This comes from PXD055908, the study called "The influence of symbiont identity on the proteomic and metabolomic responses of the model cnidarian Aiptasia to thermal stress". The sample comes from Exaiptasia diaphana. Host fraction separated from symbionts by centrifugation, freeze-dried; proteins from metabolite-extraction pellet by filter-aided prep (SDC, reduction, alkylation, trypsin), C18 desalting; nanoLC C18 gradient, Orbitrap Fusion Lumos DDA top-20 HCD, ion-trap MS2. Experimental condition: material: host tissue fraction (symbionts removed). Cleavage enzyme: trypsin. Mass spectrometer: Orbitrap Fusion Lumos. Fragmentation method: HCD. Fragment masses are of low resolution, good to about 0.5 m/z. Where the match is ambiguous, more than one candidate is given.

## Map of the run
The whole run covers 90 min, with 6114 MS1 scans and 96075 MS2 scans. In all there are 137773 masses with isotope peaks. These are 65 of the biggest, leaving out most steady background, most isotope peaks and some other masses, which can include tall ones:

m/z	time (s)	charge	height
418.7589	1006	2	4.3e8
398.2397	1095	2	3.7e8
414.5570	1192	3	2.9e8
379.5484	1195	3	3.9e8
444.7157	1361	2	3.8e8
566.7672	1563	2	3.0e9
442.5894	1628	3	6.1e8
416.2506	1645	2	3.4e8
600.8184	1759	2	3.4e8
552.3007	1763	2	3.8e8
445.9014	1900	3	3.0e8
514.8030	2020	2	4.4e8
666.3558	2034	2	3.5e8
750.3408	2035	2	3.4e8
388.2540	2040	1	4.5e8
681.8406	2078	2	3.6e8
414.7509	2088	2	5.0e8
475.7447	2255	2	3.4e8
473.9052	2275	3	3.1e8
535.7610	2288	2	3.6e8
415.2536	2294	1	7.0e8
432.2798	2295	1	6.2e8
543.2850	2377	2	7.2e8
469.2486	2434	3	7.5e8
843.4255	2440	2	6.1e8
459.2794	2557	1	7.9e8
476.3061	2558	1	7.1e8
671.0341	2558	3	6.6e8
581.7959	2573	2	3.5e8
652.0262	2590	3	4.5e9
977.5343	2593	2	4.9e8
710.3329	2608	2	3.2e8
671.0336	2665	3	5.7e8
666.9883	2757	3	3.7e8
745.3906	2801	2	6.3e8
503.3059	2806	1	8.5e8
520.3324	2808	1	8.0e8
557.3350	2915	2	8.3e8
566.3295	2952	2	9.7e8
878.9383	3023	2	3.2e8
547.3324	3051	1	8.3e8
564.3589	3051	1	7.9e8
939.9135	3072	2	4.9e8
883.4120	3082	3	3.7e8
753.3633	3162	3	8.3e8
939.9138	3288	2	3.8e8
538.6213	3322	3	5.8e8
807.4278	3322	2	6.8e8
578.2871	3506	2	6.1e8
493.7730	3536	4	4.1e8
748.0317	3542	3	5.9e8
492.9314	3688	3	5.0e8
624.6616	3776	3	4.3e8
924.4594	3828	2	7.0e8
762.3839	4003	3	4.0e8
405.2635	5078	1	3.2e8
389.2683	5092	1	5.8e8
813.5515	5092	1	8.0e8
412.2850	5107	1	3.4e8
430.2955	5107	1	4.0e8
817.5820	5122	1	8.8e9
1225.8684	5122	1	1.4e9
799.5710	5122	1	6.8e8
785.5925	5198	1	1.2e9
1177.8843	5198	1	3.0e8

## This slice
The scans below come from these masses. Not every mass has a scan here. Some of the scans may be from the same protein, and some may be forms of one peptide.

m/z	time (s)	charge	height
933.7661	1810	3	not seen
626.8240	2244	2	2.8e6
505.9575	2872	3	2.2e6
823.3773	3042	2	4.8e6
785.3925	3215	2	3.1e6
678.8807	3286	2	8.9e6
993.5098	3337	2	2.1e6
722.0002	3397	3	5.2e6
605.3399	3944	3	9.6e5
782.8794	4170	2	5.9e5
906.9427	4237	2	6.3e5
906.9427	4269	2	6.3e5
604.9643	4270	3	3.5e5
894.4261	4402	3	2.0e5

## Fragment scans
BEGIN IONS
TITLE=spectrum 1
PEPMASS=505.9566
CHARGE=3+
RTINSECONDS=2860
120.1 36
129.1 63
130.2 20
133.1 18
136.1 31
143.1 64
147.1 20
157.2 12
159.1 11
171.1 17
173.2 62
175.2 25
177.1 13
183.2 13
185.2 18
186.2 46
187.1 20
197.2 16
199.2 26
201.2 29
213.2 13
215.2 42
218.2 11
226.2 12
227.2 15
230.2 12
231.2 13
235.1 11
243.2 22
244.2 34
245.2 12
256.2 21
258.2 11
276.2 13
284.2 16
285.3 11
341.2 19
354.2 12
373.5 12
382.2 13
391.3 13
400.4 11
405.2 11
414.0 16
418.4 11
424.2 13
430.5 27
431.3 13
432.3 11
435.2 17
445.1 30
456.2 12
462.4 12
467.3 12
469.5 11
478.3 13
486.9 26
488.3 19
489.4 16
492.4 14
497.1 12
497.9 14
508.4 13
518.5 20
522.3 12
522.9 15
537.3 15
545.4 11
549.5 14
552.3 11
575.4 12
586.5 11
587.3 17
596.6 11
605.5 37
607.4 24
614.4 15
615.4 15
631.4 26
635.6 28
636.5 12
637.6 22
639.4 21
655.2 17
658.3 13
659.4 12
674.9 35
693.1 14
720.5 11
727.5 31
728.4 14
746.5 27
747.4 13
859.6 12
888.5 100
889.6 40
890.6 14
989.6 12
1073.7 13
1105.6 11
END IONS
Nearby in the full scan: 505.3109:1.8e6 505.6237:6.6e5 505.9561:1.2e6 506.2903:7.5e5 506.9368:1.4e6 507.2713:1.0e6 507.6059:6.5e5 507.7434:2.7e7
Putative IDs:
1) IETVGKPAIGDFLR - 0.95
Peak identities: y8 at 888.5; a2 at 215.2; y8+i at 889.6; immonium F at 120.1; y8²⁺ at 445.1; y1 at 175.2; y5 at 607.4; y12²⁺ at 637.6; b2 at 243.2; y3 at 435.2; y10²⁺ at 537.3; y10 at 1073.7; y1-H2O at 157.2; y6 at 720.5

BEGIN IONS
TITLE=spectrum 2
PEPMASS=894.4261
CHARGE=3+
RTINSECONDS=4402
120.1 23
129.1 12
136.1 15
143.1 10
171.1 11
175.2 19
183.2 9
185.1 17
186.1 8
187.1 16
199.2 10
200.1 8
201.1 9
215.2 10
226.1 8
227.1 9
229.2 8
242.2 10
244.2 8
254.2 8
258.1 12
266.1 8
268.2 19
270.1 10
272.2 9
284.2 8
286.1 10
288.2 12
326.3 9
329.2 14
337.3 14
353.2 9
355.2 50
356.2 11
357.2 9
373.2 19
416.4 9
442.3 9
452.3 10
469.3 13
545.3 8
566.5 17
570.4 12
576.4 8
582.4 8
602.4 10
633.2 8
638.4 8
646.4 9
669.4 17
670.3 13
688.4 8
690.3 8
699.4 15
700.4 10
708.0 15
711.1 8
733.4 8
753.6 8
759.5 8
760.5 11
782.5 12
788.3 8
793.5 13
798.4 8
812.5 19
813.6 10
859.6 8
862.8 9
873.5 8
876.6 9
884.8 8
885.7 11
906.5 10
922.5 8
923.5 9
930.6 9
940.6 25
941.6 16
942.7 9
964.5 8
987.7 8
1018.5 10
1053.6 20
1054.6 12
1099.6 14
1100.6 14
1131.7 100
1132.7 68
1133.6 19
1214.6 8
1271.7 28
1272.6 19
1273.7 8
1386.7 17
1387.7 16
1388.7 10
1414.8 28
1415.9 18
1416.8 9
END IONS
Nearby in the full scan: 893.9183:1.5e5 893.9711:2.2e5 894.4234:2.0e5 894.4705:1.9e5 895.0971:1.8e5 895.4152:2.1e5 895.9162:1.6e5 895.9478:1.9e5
Putative IDs:
1) GYFENDEYVGEDPIIQLEQIGPR - 0.99
Peak identities: y8 at 940.6; immonium F at 120.1; y9 at 1053.6; y1 at 175.2; y7 at 812.5; y8+i at 941.6; y6 at 699.4; immonium Y at 136.1; y3 at 329.2; a4 at 469.3; y5 at 570.4; y9+i at 1054.6; b8 at 1018.5; y7+i at 813.6; y2 at 272.2; y8-NH3 at 923.5; y4 at 442.3; y8-H2O at 922.5; y12²⁺ at 690.3; y2-H2O at 254.2

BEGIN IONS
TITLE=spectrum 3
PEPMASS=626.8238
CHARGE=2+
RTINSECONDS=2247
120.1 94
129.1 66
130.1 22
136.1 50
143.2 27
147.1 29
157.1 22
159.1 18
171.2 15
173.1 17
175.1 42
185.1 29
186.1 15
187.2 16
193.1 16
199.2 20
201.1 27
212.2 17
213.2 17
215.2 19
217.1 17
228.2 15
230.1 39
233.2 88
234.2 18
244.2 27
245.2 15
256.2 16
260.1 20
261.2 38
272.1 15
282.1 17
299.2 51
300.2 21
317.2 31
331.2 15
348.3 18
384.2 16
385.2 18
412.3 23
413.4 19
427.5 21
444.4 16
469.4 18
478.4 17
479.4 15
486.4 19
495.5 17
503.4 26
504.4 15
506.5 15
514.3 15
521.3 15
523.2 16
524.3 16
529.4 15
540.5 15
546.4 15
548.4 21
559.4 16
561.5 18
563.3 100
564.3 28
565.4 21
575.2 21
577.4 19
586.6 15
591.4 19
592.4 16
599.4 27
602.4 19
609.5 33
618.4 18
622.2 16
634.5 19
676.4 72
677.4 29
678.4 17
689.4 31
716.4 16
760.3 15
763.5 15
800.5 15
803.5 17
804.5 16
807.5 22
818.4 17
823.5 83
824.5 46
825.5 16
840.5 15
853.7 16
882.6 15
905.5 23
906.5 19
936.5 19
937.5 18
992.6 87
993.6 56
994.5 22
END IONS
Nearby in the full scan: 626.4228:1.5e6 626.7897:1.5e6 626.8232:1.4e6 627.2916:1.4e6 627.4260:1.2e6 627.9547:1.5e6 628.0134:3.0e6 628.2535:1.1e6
Putative IDs:
1) LFSSESVNELK - 0.99
Peak identities: immonium F at 120.1; a2 at 233.2; y9 at 992.6; y1-H2O at 129.1; y9+i at 993.6; b2 at 261.2; y6 at 689.4; y1 at 147.1; y4 at 503.4; y8 at 905.5; y2 at 260.1; y5 at 602.4; b3 at 348.3; y7 at 818.4; y7-H2O at 800.5

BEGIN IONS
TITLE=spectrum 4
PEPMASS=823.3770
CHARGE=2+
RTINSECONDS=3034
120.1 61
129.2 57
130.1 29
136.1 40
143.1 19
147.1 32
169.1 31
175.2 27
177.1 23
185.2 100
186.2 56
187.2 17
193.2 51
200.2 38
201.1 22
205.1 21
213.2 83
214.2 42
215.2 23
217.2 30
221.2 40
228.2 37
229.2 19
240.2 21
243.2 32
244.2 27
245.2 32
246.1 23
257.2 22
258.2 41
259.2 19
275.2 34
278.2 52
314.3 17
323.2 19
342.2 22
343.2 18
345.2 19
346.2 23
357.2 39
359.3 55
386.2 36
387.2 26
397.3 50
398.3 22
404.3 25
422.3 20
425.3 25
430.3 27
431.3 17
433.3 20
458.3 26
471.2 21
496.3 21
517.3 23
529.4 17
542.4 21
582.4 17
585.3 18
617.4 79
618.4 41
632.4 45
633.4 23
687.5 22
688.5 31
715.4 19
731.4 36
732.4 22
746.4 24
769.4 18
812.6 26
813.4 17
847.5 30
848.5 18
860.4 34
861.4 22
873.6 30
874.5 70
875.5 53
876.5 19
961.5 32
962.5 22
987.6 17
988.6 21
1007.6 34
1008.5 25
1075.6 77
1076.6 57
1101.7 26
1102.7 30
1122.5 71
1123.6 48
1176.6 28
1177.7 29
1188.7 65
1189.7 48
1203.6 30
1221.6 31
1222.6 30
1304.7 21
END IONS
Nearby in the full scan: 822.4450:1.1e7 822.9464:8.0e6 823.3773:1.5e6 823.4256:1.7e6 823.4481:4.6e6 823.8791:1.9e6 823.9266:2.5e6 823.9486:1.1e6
Putative IDs:
1) GYGFVDFENPSSAQK - 0.99
Peak identities: y6 at 617.4; y10 at 1122.5; immonium F at 120.1; y1-H2O at 129.2; b3 at 278.2; a2 at 193.2; y10+i at 1123.6; y6+i at 618.4; immonium Y at 136.1; b2 at 221.2; y7 at 731.4; y2 at 275.2; y9 at 1007.6; y8 at 860.4; y1 at 147.1; y11 at 1221.6; y11+i at 1222.6; b4 at 425.3; y9+i at 1008.5; y3 at 346.2; y8+i at 861.4; y7+i at 732.4; y2-H2O at 257.2; a5 at 496.3; y4 at 433.3

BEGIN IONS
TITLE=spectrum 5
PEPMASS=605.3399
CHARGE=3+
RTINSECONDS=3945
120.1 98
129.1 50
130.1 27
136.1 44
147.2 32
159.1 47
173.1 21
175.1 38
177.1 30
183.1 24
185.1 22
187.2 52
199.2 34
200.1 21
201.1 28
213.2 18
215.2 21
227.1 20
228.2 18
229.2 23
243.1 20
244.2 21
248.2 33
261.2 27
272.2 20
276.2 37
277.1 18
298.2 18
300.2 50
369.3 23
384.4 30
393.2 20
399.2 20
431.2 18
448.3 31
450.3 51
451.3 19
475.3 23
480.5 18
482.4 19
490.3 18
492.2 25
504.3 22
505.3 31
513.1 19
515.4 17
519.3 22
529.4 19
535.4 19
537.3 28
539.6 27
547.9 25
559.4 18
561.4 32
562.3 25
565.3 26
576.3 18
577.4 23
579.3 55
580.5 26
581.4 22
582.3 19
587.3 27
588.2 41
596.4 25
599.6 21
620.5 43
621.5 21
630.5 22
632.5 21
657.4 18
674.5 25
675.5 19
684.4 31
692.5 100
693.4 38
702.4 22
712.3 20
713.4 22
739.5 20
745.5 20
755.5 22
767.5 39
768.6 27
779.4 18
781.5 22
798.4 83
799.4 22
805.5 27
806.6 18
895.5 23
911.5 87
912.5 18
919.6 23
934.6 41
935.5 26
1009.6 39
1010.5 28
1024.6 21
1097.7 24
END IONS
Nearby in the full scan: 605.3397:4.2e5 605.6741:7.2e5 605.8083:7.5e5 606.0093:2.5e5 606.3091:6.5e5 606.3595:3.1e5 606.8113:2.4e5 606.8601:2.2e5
Putative IDs:
1) LRVPPGFQNILEGFAR - 0.99
Peak identities: y6 at 692.5; immonium F at 120.1; y5 at 579.3; y4 at 450.3; b2²⁺ at 136.1; b6 at 620.5; b9 at 1009.6; b7 at 767.5; y1 at 175.1; y6+i at 693.4; b9²⁺ at 505.3; b8²⁺ or b4-H2O at 448.3; b7²⁺ at 384.4; b9+i at 1010.5; y7 at 805.5; y5+i at 580.5; b3 at 369.3; y8 at 919.6; b8 at 895.5; y2-NH3 at 229.2; b3²⁺ at 185.1; prec-H2O³⁺ at 599.6; b6+i at 621.5; a7 at 739.5; y3 at 393.2; y4+i at 451.3; a5 at 535.4; y7+i at 806.6

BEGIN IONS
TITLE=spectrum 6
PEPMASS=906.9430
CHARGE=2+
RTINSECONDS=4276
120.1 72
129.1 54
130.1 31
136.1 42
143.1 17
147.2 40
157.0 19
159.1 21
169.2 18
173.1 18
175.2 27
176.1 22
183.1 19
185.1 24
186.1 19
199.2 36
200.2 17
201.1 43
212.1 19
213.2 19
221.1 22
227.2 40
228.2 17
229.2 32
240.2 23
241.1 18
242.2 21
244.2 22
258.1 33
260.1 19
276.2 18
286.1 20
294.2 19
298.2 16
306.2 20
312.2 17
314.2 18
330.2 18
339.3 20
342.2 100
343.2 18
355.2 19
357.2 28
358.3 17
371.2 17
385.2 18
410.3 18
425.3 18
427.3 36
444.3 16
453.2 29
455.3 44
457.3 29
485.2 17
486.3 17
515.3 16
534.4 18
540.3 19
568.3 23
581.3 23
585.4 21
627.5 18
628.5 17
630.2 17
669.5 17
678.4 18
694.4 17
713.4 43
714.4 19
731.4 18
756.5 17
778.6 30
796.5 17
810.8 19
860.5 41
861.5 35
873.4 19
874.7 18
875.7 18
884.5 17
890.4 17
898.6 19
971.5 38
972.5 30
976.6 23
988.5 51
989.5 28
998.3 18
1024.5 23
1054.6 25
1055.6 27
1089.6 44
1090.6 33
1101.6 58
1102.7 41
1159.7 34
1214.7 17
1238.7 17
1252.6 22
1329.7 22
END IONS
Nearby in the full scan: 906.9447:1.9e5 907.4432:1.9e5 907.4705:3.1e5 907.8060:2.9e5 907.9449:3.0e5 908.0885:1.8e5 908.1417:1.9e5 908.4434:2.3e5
Putative IDs:
1) EQPEDIIQFGAQYFK - 0.99
Peak identities: immonium F at 120.1; y9 at 1101.6; y1-H2O at 129.1; y8 at 988.5; y6 at 713.4; immonium Y at 136.1; y7 at 860.5; y9+i at 1102.7; y1 at 147.2; b2 at 258.1; y13²⁺ at 778.6; y3 at 457.3; y8+i at 989.5; b5-H2O at 581.3; b2-H2O at 240.2; y4-NH3 at 568.3; y11 at 1329.7; y4 at 585.4; y6+i at 714.4; y2 at 294.2; b3 at 355.2; y2-H2O at 276.2; b6-H2O at 694.4; y10 at 1214.7

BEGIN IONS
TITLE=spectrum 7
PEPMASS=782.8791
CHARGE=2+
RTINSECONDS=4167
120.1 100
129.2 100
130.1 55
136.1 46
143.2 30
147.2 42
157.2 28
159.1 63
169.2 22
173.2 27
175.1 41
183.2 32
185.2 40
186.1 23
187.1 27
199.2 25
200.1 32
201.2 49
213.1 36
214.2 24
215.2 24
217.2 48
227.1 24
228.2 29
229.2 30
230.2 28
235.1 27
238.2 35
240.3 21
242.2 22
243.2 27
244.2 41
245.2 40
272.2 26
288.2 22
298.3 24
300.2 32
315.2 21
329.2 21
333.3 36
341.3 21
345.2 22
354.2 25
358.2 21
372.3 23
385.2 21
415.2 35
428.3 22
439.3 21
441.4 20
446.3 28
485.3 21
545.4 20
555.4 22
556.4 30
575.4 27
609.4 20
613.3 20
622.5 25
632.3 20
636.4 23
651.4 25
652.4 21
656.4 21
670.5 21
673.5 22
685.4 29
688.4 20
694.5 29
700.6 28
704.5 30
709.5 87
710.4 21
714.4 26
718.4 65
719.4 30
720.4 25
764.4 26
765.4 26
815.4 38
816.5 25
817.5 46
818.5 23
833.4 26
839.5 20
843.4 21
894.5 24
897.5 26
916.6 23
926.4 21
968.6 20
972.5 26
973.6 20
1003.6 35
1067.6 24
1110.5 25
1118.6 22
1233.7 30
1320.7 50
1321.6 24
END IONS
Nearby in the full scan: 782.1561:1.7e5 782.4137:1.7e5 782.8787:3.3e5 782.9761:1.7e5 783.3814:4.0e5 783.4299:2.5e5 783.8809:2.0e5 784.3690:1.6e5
Putative IDs:
1) FPSDDSVLEELWK - 0.99
Peak identities: y1-H2O at 129.2; y12²⁺ at 709.5; immonium W at 159.1; y11 at 1320.7; a2 at 217.2; y6 at 817.5; y1 at 147.2; y2 at 333.3; y8 at 1003.6; y10 at 1233.7; y5 at 704.5; y3 at 446.3; y4 at 575.4; b9-H2O at 972.5; a8 at 833.4; b2-H2O at 227.1; y11+i at 1321.6; y7 at 916.6; y6+i at 818.5; y3-H2O at 428.3; y9 at 1118.6; y2-H2O or b3-NH3 at 315.2; b8-H2O at 843.4; b9-H2O+i at 973.6

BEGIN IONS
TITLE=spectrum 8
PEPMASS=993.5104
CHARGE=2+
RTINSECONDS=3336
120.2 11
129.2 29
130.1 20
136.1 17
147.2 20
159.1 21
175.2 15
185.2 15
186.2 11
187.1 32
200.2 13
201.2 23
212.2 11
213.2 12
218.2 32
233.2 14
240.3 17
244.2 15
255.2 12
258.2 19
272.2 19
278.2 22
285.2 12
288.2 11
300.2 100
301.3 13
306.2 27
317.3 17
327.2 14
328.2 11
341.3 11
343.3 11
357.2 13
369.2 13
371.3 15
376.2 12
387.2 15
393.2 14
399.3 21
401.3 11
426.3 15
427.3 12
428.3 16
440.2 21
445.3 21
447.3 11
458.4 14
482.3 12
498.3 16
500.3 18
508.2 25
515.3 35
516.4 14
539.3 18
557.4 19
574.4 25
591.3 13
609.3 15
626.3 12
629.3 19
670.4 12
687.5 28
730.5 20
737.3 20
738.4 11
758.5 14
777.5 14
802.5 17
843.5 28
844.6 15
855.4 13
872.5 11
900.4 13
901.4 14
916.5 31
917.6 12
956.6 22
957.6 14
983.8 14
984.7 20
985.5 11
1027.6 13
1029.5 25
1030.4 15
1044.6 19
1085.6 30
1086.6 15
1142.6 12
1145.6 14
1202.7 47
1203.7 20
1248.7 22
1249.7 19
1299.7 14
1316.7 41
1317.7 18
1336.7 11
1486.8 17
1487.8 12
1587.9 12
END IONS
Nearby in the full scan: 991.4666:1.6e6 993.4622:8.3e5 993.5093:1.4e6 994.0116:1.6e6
Putative IDs:
1) DAIVTGLNGTQNDLEQVAK - 0.99
Peak identities: b3 at 300.2; y11 at 1202.7; y12 at 1316.7; y2 at 218.2; b2 at 187.1; y8 at 916.5; y1-H2O at 129.2; y6 at 687.5; y5 at 574.4; y2-NH3 at 201.2; b4 at 399.3; a2 at 159.1; y4 at 445.3; y1 at 147.2; prec-H2O²⁺ at 984.7; y11+i at 1203.7; a3 at 272.2; y9 at 1044.6; b6 at 557.4; b6-H2O at 539.3; y12+i at 1317.7; b5 at 500.3; y14 at 1486.8; y7 at 802.5; y3 at 317.3; y4-NH3 at 428.3; a4 at 371.3; y10 at 1145.6; b13 at 1299.7; y2-H2O at 200.2; y9-NH3 at 1027.6; y8+i at 917.6; b5-H2O at 482.3; y15 at 1587.9; y14+i at 1487.8; b7 at 670.4

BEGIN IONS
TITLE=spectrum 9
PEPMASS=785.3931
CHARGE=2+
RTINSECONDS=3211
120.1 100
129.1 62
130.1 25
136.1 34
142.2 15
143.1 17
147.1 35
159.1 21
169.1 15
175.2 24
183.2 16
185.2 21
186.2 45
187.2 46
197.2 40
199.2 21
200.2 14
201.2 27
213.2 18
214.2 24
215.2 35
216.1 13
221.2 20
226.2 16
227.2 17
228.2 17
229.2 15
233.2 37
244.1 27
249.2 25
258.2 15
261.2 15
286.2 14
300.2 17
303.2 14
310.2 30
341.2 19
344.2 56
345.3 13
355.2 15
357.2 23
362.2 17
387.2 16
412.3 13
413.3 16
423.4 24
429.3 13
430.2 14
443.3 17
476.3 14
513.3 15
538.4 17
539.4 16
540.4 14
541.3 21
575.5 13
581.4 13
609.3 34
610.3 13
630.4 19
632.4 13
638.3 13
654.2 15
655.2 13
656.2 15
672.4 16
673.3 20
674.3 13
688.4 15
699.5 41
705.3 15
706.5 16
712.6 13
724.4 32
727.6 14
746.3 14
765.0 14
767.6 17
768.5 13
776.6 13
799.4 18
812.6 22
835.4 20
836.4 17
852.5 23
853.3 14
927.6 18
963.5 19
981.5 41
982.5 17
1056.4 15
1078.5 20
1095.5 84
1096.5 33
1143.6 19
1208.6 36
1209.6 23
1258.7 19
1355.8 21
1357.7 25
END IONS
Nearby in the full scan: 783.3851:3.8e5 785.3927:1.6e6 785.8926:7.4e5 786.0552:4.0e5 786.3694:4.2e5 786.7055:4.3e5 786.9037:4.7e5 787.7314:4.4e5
Putative IDs:
1) ITFLNEQDADLYK - 0.99
Peak identities: immonium F at 120.1; y9 at 1095.5; y1-H2O at 129.1; b3-H2O at 344.2; a2 at 187.2; y8 at 981.5; b2-H2O at 197.2; y10 at 1208.6; b2 at 215.2; y1 at 147.1; y5 at 609.3; immonium Y at 136.1; y9+i at 1096.5; y6 at 724.4; y2 at 310.2; y3 at 423.4; y10+i at 1209.6; y7 at 852.5; y11 at 1355.8; y7-NH3 at 835.4; y9-NH3 at 1078.5; y8-H2O at 963.5; y8+i at 982.5; y4 at 538.4; b3 at 362.2; y7+i at 853.3; y5+i at 610.3; prec-H2O²⁺ at 776.6

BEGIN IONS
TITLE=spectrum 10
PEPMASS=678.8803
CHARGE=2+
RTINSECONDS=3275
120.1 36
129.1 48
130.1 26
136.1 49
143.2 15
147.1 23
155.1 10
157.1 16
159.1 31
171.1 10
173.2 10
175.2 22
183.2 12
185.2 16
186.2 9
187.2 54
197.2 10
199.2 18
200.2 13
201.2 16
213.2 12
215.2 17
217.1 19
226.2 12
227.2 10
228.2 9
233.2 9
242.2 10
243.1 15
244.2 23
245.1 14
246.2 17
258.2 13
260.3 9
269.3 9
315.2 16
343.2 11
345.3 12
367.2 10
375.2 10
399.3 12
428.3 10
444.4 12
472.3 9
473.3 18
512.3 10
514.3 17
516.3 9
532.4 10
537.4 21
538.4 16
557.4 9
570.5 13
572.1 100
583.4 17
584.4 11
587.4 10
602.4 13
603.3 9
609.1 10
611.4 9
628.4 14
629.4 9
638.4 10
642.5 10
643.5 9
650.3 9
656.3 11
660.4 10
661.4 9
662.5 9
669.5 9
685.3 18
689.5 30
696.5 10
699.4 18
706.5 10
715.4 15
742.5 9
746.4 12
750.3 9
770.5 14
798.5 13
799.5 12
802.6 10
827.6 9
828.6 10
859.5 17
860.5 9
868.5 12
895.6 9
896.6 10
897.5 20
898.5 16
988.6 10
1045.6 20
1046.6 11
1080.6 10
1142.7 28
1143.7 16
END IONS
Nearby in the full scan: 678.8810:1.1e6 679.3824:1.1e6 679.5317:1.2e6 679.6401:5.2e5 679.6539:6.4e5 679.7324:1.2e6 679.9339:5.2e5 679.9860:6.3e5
Putative IDs:
1) TLPGC(cam)IQELVVK - 0.99
Peak identities: y10²⁺ at 572.1; a2 at 187.2; y1-H2O at 129.1; y10 at 1142.7; y1 at 147.1; y9 at 1045.6; b2 at 215.2; y2 at 246.2; y10+i at 1143.7; y6 at 715.4; b7 at 770.5; y3 at 345.3; y9+i at 1046.6; y8 at 988.6; y7 at 828.6; y5 at 587.4; b2-H2O at 197.2

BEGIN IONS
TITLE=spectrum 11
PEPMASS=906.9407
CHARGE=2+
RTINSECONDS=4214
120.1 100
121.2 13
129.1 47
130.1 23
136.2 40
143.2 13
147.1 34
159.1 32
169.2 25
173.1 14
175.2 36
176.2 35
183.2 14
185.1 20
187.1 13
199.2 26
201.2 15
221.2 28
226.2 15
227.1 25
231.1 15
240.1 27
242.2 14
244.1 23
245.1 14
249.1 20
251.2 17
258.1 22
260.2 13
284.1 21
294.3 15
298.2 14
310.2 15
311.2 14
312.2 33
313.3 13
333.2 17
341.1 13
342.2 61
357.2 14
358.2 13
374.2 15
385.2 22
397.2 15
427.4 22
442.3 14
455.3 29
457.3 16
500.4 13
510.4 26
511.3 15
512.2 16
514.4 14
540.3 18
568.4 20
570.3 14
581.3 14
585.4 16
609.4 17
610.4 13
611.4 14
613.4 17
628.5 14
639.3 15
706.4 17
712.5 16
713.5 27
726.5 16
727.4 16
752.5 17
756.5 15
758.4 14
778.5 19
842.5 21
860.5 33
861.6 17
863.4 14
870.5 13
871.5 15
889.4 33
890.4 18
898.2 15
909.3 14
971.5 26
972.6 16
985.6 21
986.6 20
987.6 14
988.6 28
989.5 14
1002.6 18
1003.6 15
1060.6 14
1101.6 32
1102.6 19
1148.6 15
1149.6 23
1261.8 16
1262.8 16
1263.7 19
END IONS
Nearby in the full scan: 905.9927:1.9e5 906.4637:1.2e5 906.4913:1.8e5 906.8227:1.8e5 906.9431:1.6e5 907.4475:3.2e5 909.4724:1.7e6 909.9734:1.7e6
Same precursor as scan 6. Recurring here: that scan's y2, y3, y4, y6, y7, y8, y9 and y13²⁺.
Putative IDs:
1) EQPEDIIQFGAQYFK - 0.99
Peak identities: immonium F at 120.1; y1-H2O at 129.1; immonium Y at 136.2; y1 at 147.1; y7 at 860.5; y9 at 1101.6; y8 at 988.6; b2-H2O at 240.1; y6 at 713.5; y8-NH3 at 971.5; b2 at 258.1; y14²⁺ or y7-H2O at 842.5; y4-NH3 at 568.4; y9+i at 1102.6; y13²⁺ at 778.5; y7+i at 861.6; b6 at 712.5; y3 at 457.3; y8-NH3+i at 972.6; y4 at 585.4; y5-NH3 at 639.3; prec-H2O²⁺ at 898.2; y2 at 294.3; b5-H2O at 581.3; y8+i at 989.5

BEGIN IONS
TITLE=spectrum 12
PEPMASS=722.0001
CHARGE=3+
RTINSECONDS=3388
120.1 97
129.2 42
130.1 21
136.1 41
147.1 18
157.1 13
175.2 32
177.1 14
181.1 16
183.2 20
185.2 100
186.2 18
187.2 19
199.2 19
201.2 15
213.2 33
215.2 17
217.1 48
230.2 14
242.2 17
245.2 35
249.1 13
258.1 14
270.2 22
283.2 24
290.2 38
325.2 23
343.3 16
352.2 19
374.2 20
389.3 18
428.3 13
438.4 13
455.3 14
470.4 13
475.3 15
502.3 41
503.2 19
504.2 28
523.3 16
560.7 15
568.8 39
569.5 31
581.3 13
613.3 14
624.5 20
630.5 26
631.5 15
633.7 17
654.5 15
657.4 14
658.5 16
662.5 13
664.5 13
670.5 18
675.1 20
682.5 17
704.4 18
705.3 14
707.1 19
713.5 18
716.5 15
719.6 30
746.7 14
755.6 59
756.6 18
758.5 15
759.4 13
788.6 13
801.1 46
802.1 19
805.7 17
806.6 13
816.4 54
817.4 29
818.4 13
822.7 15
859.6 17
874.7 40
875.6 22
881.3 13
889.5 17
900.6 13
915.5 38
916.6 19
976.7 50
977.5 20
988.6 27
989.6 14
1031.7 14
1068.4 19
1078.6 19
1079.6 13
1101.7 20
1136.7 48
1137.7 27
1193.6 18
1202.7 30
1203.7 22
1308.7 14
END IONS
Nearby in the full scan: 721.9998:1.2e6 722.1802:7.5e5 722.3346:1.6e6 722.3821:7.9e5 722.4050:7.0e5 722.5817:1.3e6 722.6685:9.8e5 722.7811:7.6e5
Putative IDs:
1) LVGFFYEDDYVGEKPDDR - 0.99
Peak identities: a2 at 185.2; immonium F at 120.1; y7 at 816.4; y16²⁺ at 976.7; y13²⁺ at 801.1; immonium Y at 136.1; y4 at 502.3; y14²⁺ at 874.7; y2 at 290.2; y8 at 915.5; b2 at 213.2; y1 at 175.2; y12²⁺ at 719.6; y7+i at 817.4; y5 at 630.5; b3 at 270.2; b11²⁺ at 675.1; y9 at 1078.6; y8+i at 916.6; a4 at 389.3; y10 at 1193.6; y11 at 1308.7; y6 at 759.4; y9+i at 1079.6

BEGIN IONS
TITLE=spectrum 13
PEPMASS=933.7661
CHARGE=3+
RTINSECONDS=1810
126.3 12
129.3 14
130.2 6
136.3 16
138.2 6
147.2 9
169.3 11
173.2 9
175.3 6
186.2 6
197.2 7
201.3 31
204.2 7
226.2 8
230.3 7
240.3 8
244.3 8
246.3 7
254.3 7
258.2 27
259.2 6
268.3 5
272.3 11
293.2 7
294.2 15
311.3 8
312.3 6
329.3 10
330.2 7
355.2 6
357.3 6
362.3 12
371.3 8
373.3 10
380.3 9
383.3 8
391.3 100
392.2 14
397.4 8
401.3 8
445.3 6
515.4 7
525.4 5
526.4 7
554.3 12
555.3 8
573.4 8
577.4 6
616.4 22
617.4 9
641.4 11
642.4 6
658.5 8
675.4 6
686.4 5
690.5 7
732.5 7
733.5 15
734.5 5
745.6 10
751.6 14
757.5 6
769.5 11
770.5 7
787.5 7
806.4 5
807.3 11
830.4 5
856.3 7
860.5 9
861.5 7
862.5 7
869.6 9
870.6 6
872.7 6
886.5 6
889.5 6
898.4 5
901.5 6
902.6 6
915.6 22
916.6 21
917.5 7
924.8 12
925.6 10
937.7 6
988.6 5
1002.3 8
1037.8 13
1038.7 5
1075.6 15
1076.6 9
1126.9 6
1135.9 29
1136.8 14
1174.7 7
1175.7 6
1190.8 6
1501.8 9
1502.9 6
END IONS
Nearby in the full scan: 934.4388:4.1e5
Putative IDs:
1) EAAEQPVAEEDQPTEVSKDEPSGEVK isolated at M+1 - 0.99
Peak identities: b2 at 201.3; y21²⁺ at 1135.9; y6 at 616.4; y10 at 1075.6; y14²⁺ at 751.6; y1-H2O at 129.3; y19²⁺ at 1037.8; b3 at 272.3; y7 at 745.6; y7²⁺ or a4 at 373.3; a2 at 173.2; y8 at 860.5; y14 at 1501.8; y1 at 147.2; y10+i at 1076.6; y6+i at 617.4; b4 at 401.3; b4-H2O at 383.3; a3 at 244.3; y18²⁺ at 1002.3; b3-H2O at 254.3; y11 at 1174.7; y2 at 246.3; y14+i at 1502.9; y17²⁺ at 937.7; y3-H2O at 357.3; y11+i at 1175.7; y9 at 988.6

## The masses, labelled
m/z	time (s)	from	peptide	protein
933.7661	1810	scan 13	EAAEQPVAEEDQPTEVSKDEPSGEVK isolated at M+1	RIIa domain-containing protein (A0A913XQ88)
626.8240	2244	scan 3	LFSSESVNELK	Dipeptidyl peptidase 3 (A0A913WP33)
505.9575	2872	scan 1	IETVGKPAIGDFLR	Dipeptidyl peptidase 3 (A0A913WP33)
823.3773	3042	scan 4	GYGFVDFENPSSAQK	RRM domain-containing protein (A0A913WXS0)
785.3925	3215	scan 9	ITFLNEQDADLYK	Dipeptidyl peptidase 3 (A0A913WP33)
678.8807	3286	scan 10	TLPGC(cam)IQELVVK	RRM domain-containing protein (A0A913WXS0)
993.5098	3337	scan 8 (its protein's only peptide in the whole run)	DAIVTGLNGTQNDLEQVAK	W2 domain-containing protein (A0A913Y9E1) (rests on one peptide)
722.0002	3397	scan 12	LVGFFYEDDYVGEKPDDR	Uncharacterized protein (A0A913YK66)
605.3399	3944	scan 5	LRVPPGFQNILEGFAR	RIIa domain-containing protein (A0A913XQ88)
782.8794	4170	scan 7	FPSDDSVLEELWK	Dipeptidyl peptidase 3 (A0A913WP33)
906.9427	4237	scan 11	EQPEDIIQFGAQYFK	RIIa domain-containing protein (A0A913XQ88)
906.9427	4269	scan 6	EQPEDIIQFGAQYFK	RIIa domain-containing protein (A0A913XQ88)
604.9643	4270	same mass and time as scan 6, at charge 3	EQPEDIIQFGAQYFK	RIIa domain-containing protein (A0A913XQ88)
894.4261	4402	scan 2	GYFENDEYVGEDPIIQLEQIGPR	Uncharacterized protein (A0A913YK66)

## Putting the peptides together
- Scans 1, 3, 7 and 9: 4 peptides of Dipeptidyl peptidase 3 (A0A913WP33). These scans cover residues 73-83, 436-448, 622-635 and 712-724 of its 733 residues.
- Scans 2 and 12: 2 peptides of Uncharacterized protein (A0A913YK66). These scans cover residues 101-118 and 312-334 of its 342 residues.
- Scans 4 and 10: 2 peptides of RRM domain-containing protein (A0A913WXS0). These scans cover residues 97-111 and 198-209 of its 429 residues.
- Scans 5, 6, 11 and 13: 3 peptides of RIIa domain-containing protein (A0A913XQ88). These scans cover residues 10-25, 30-44 and 194-219 of its 506 residues.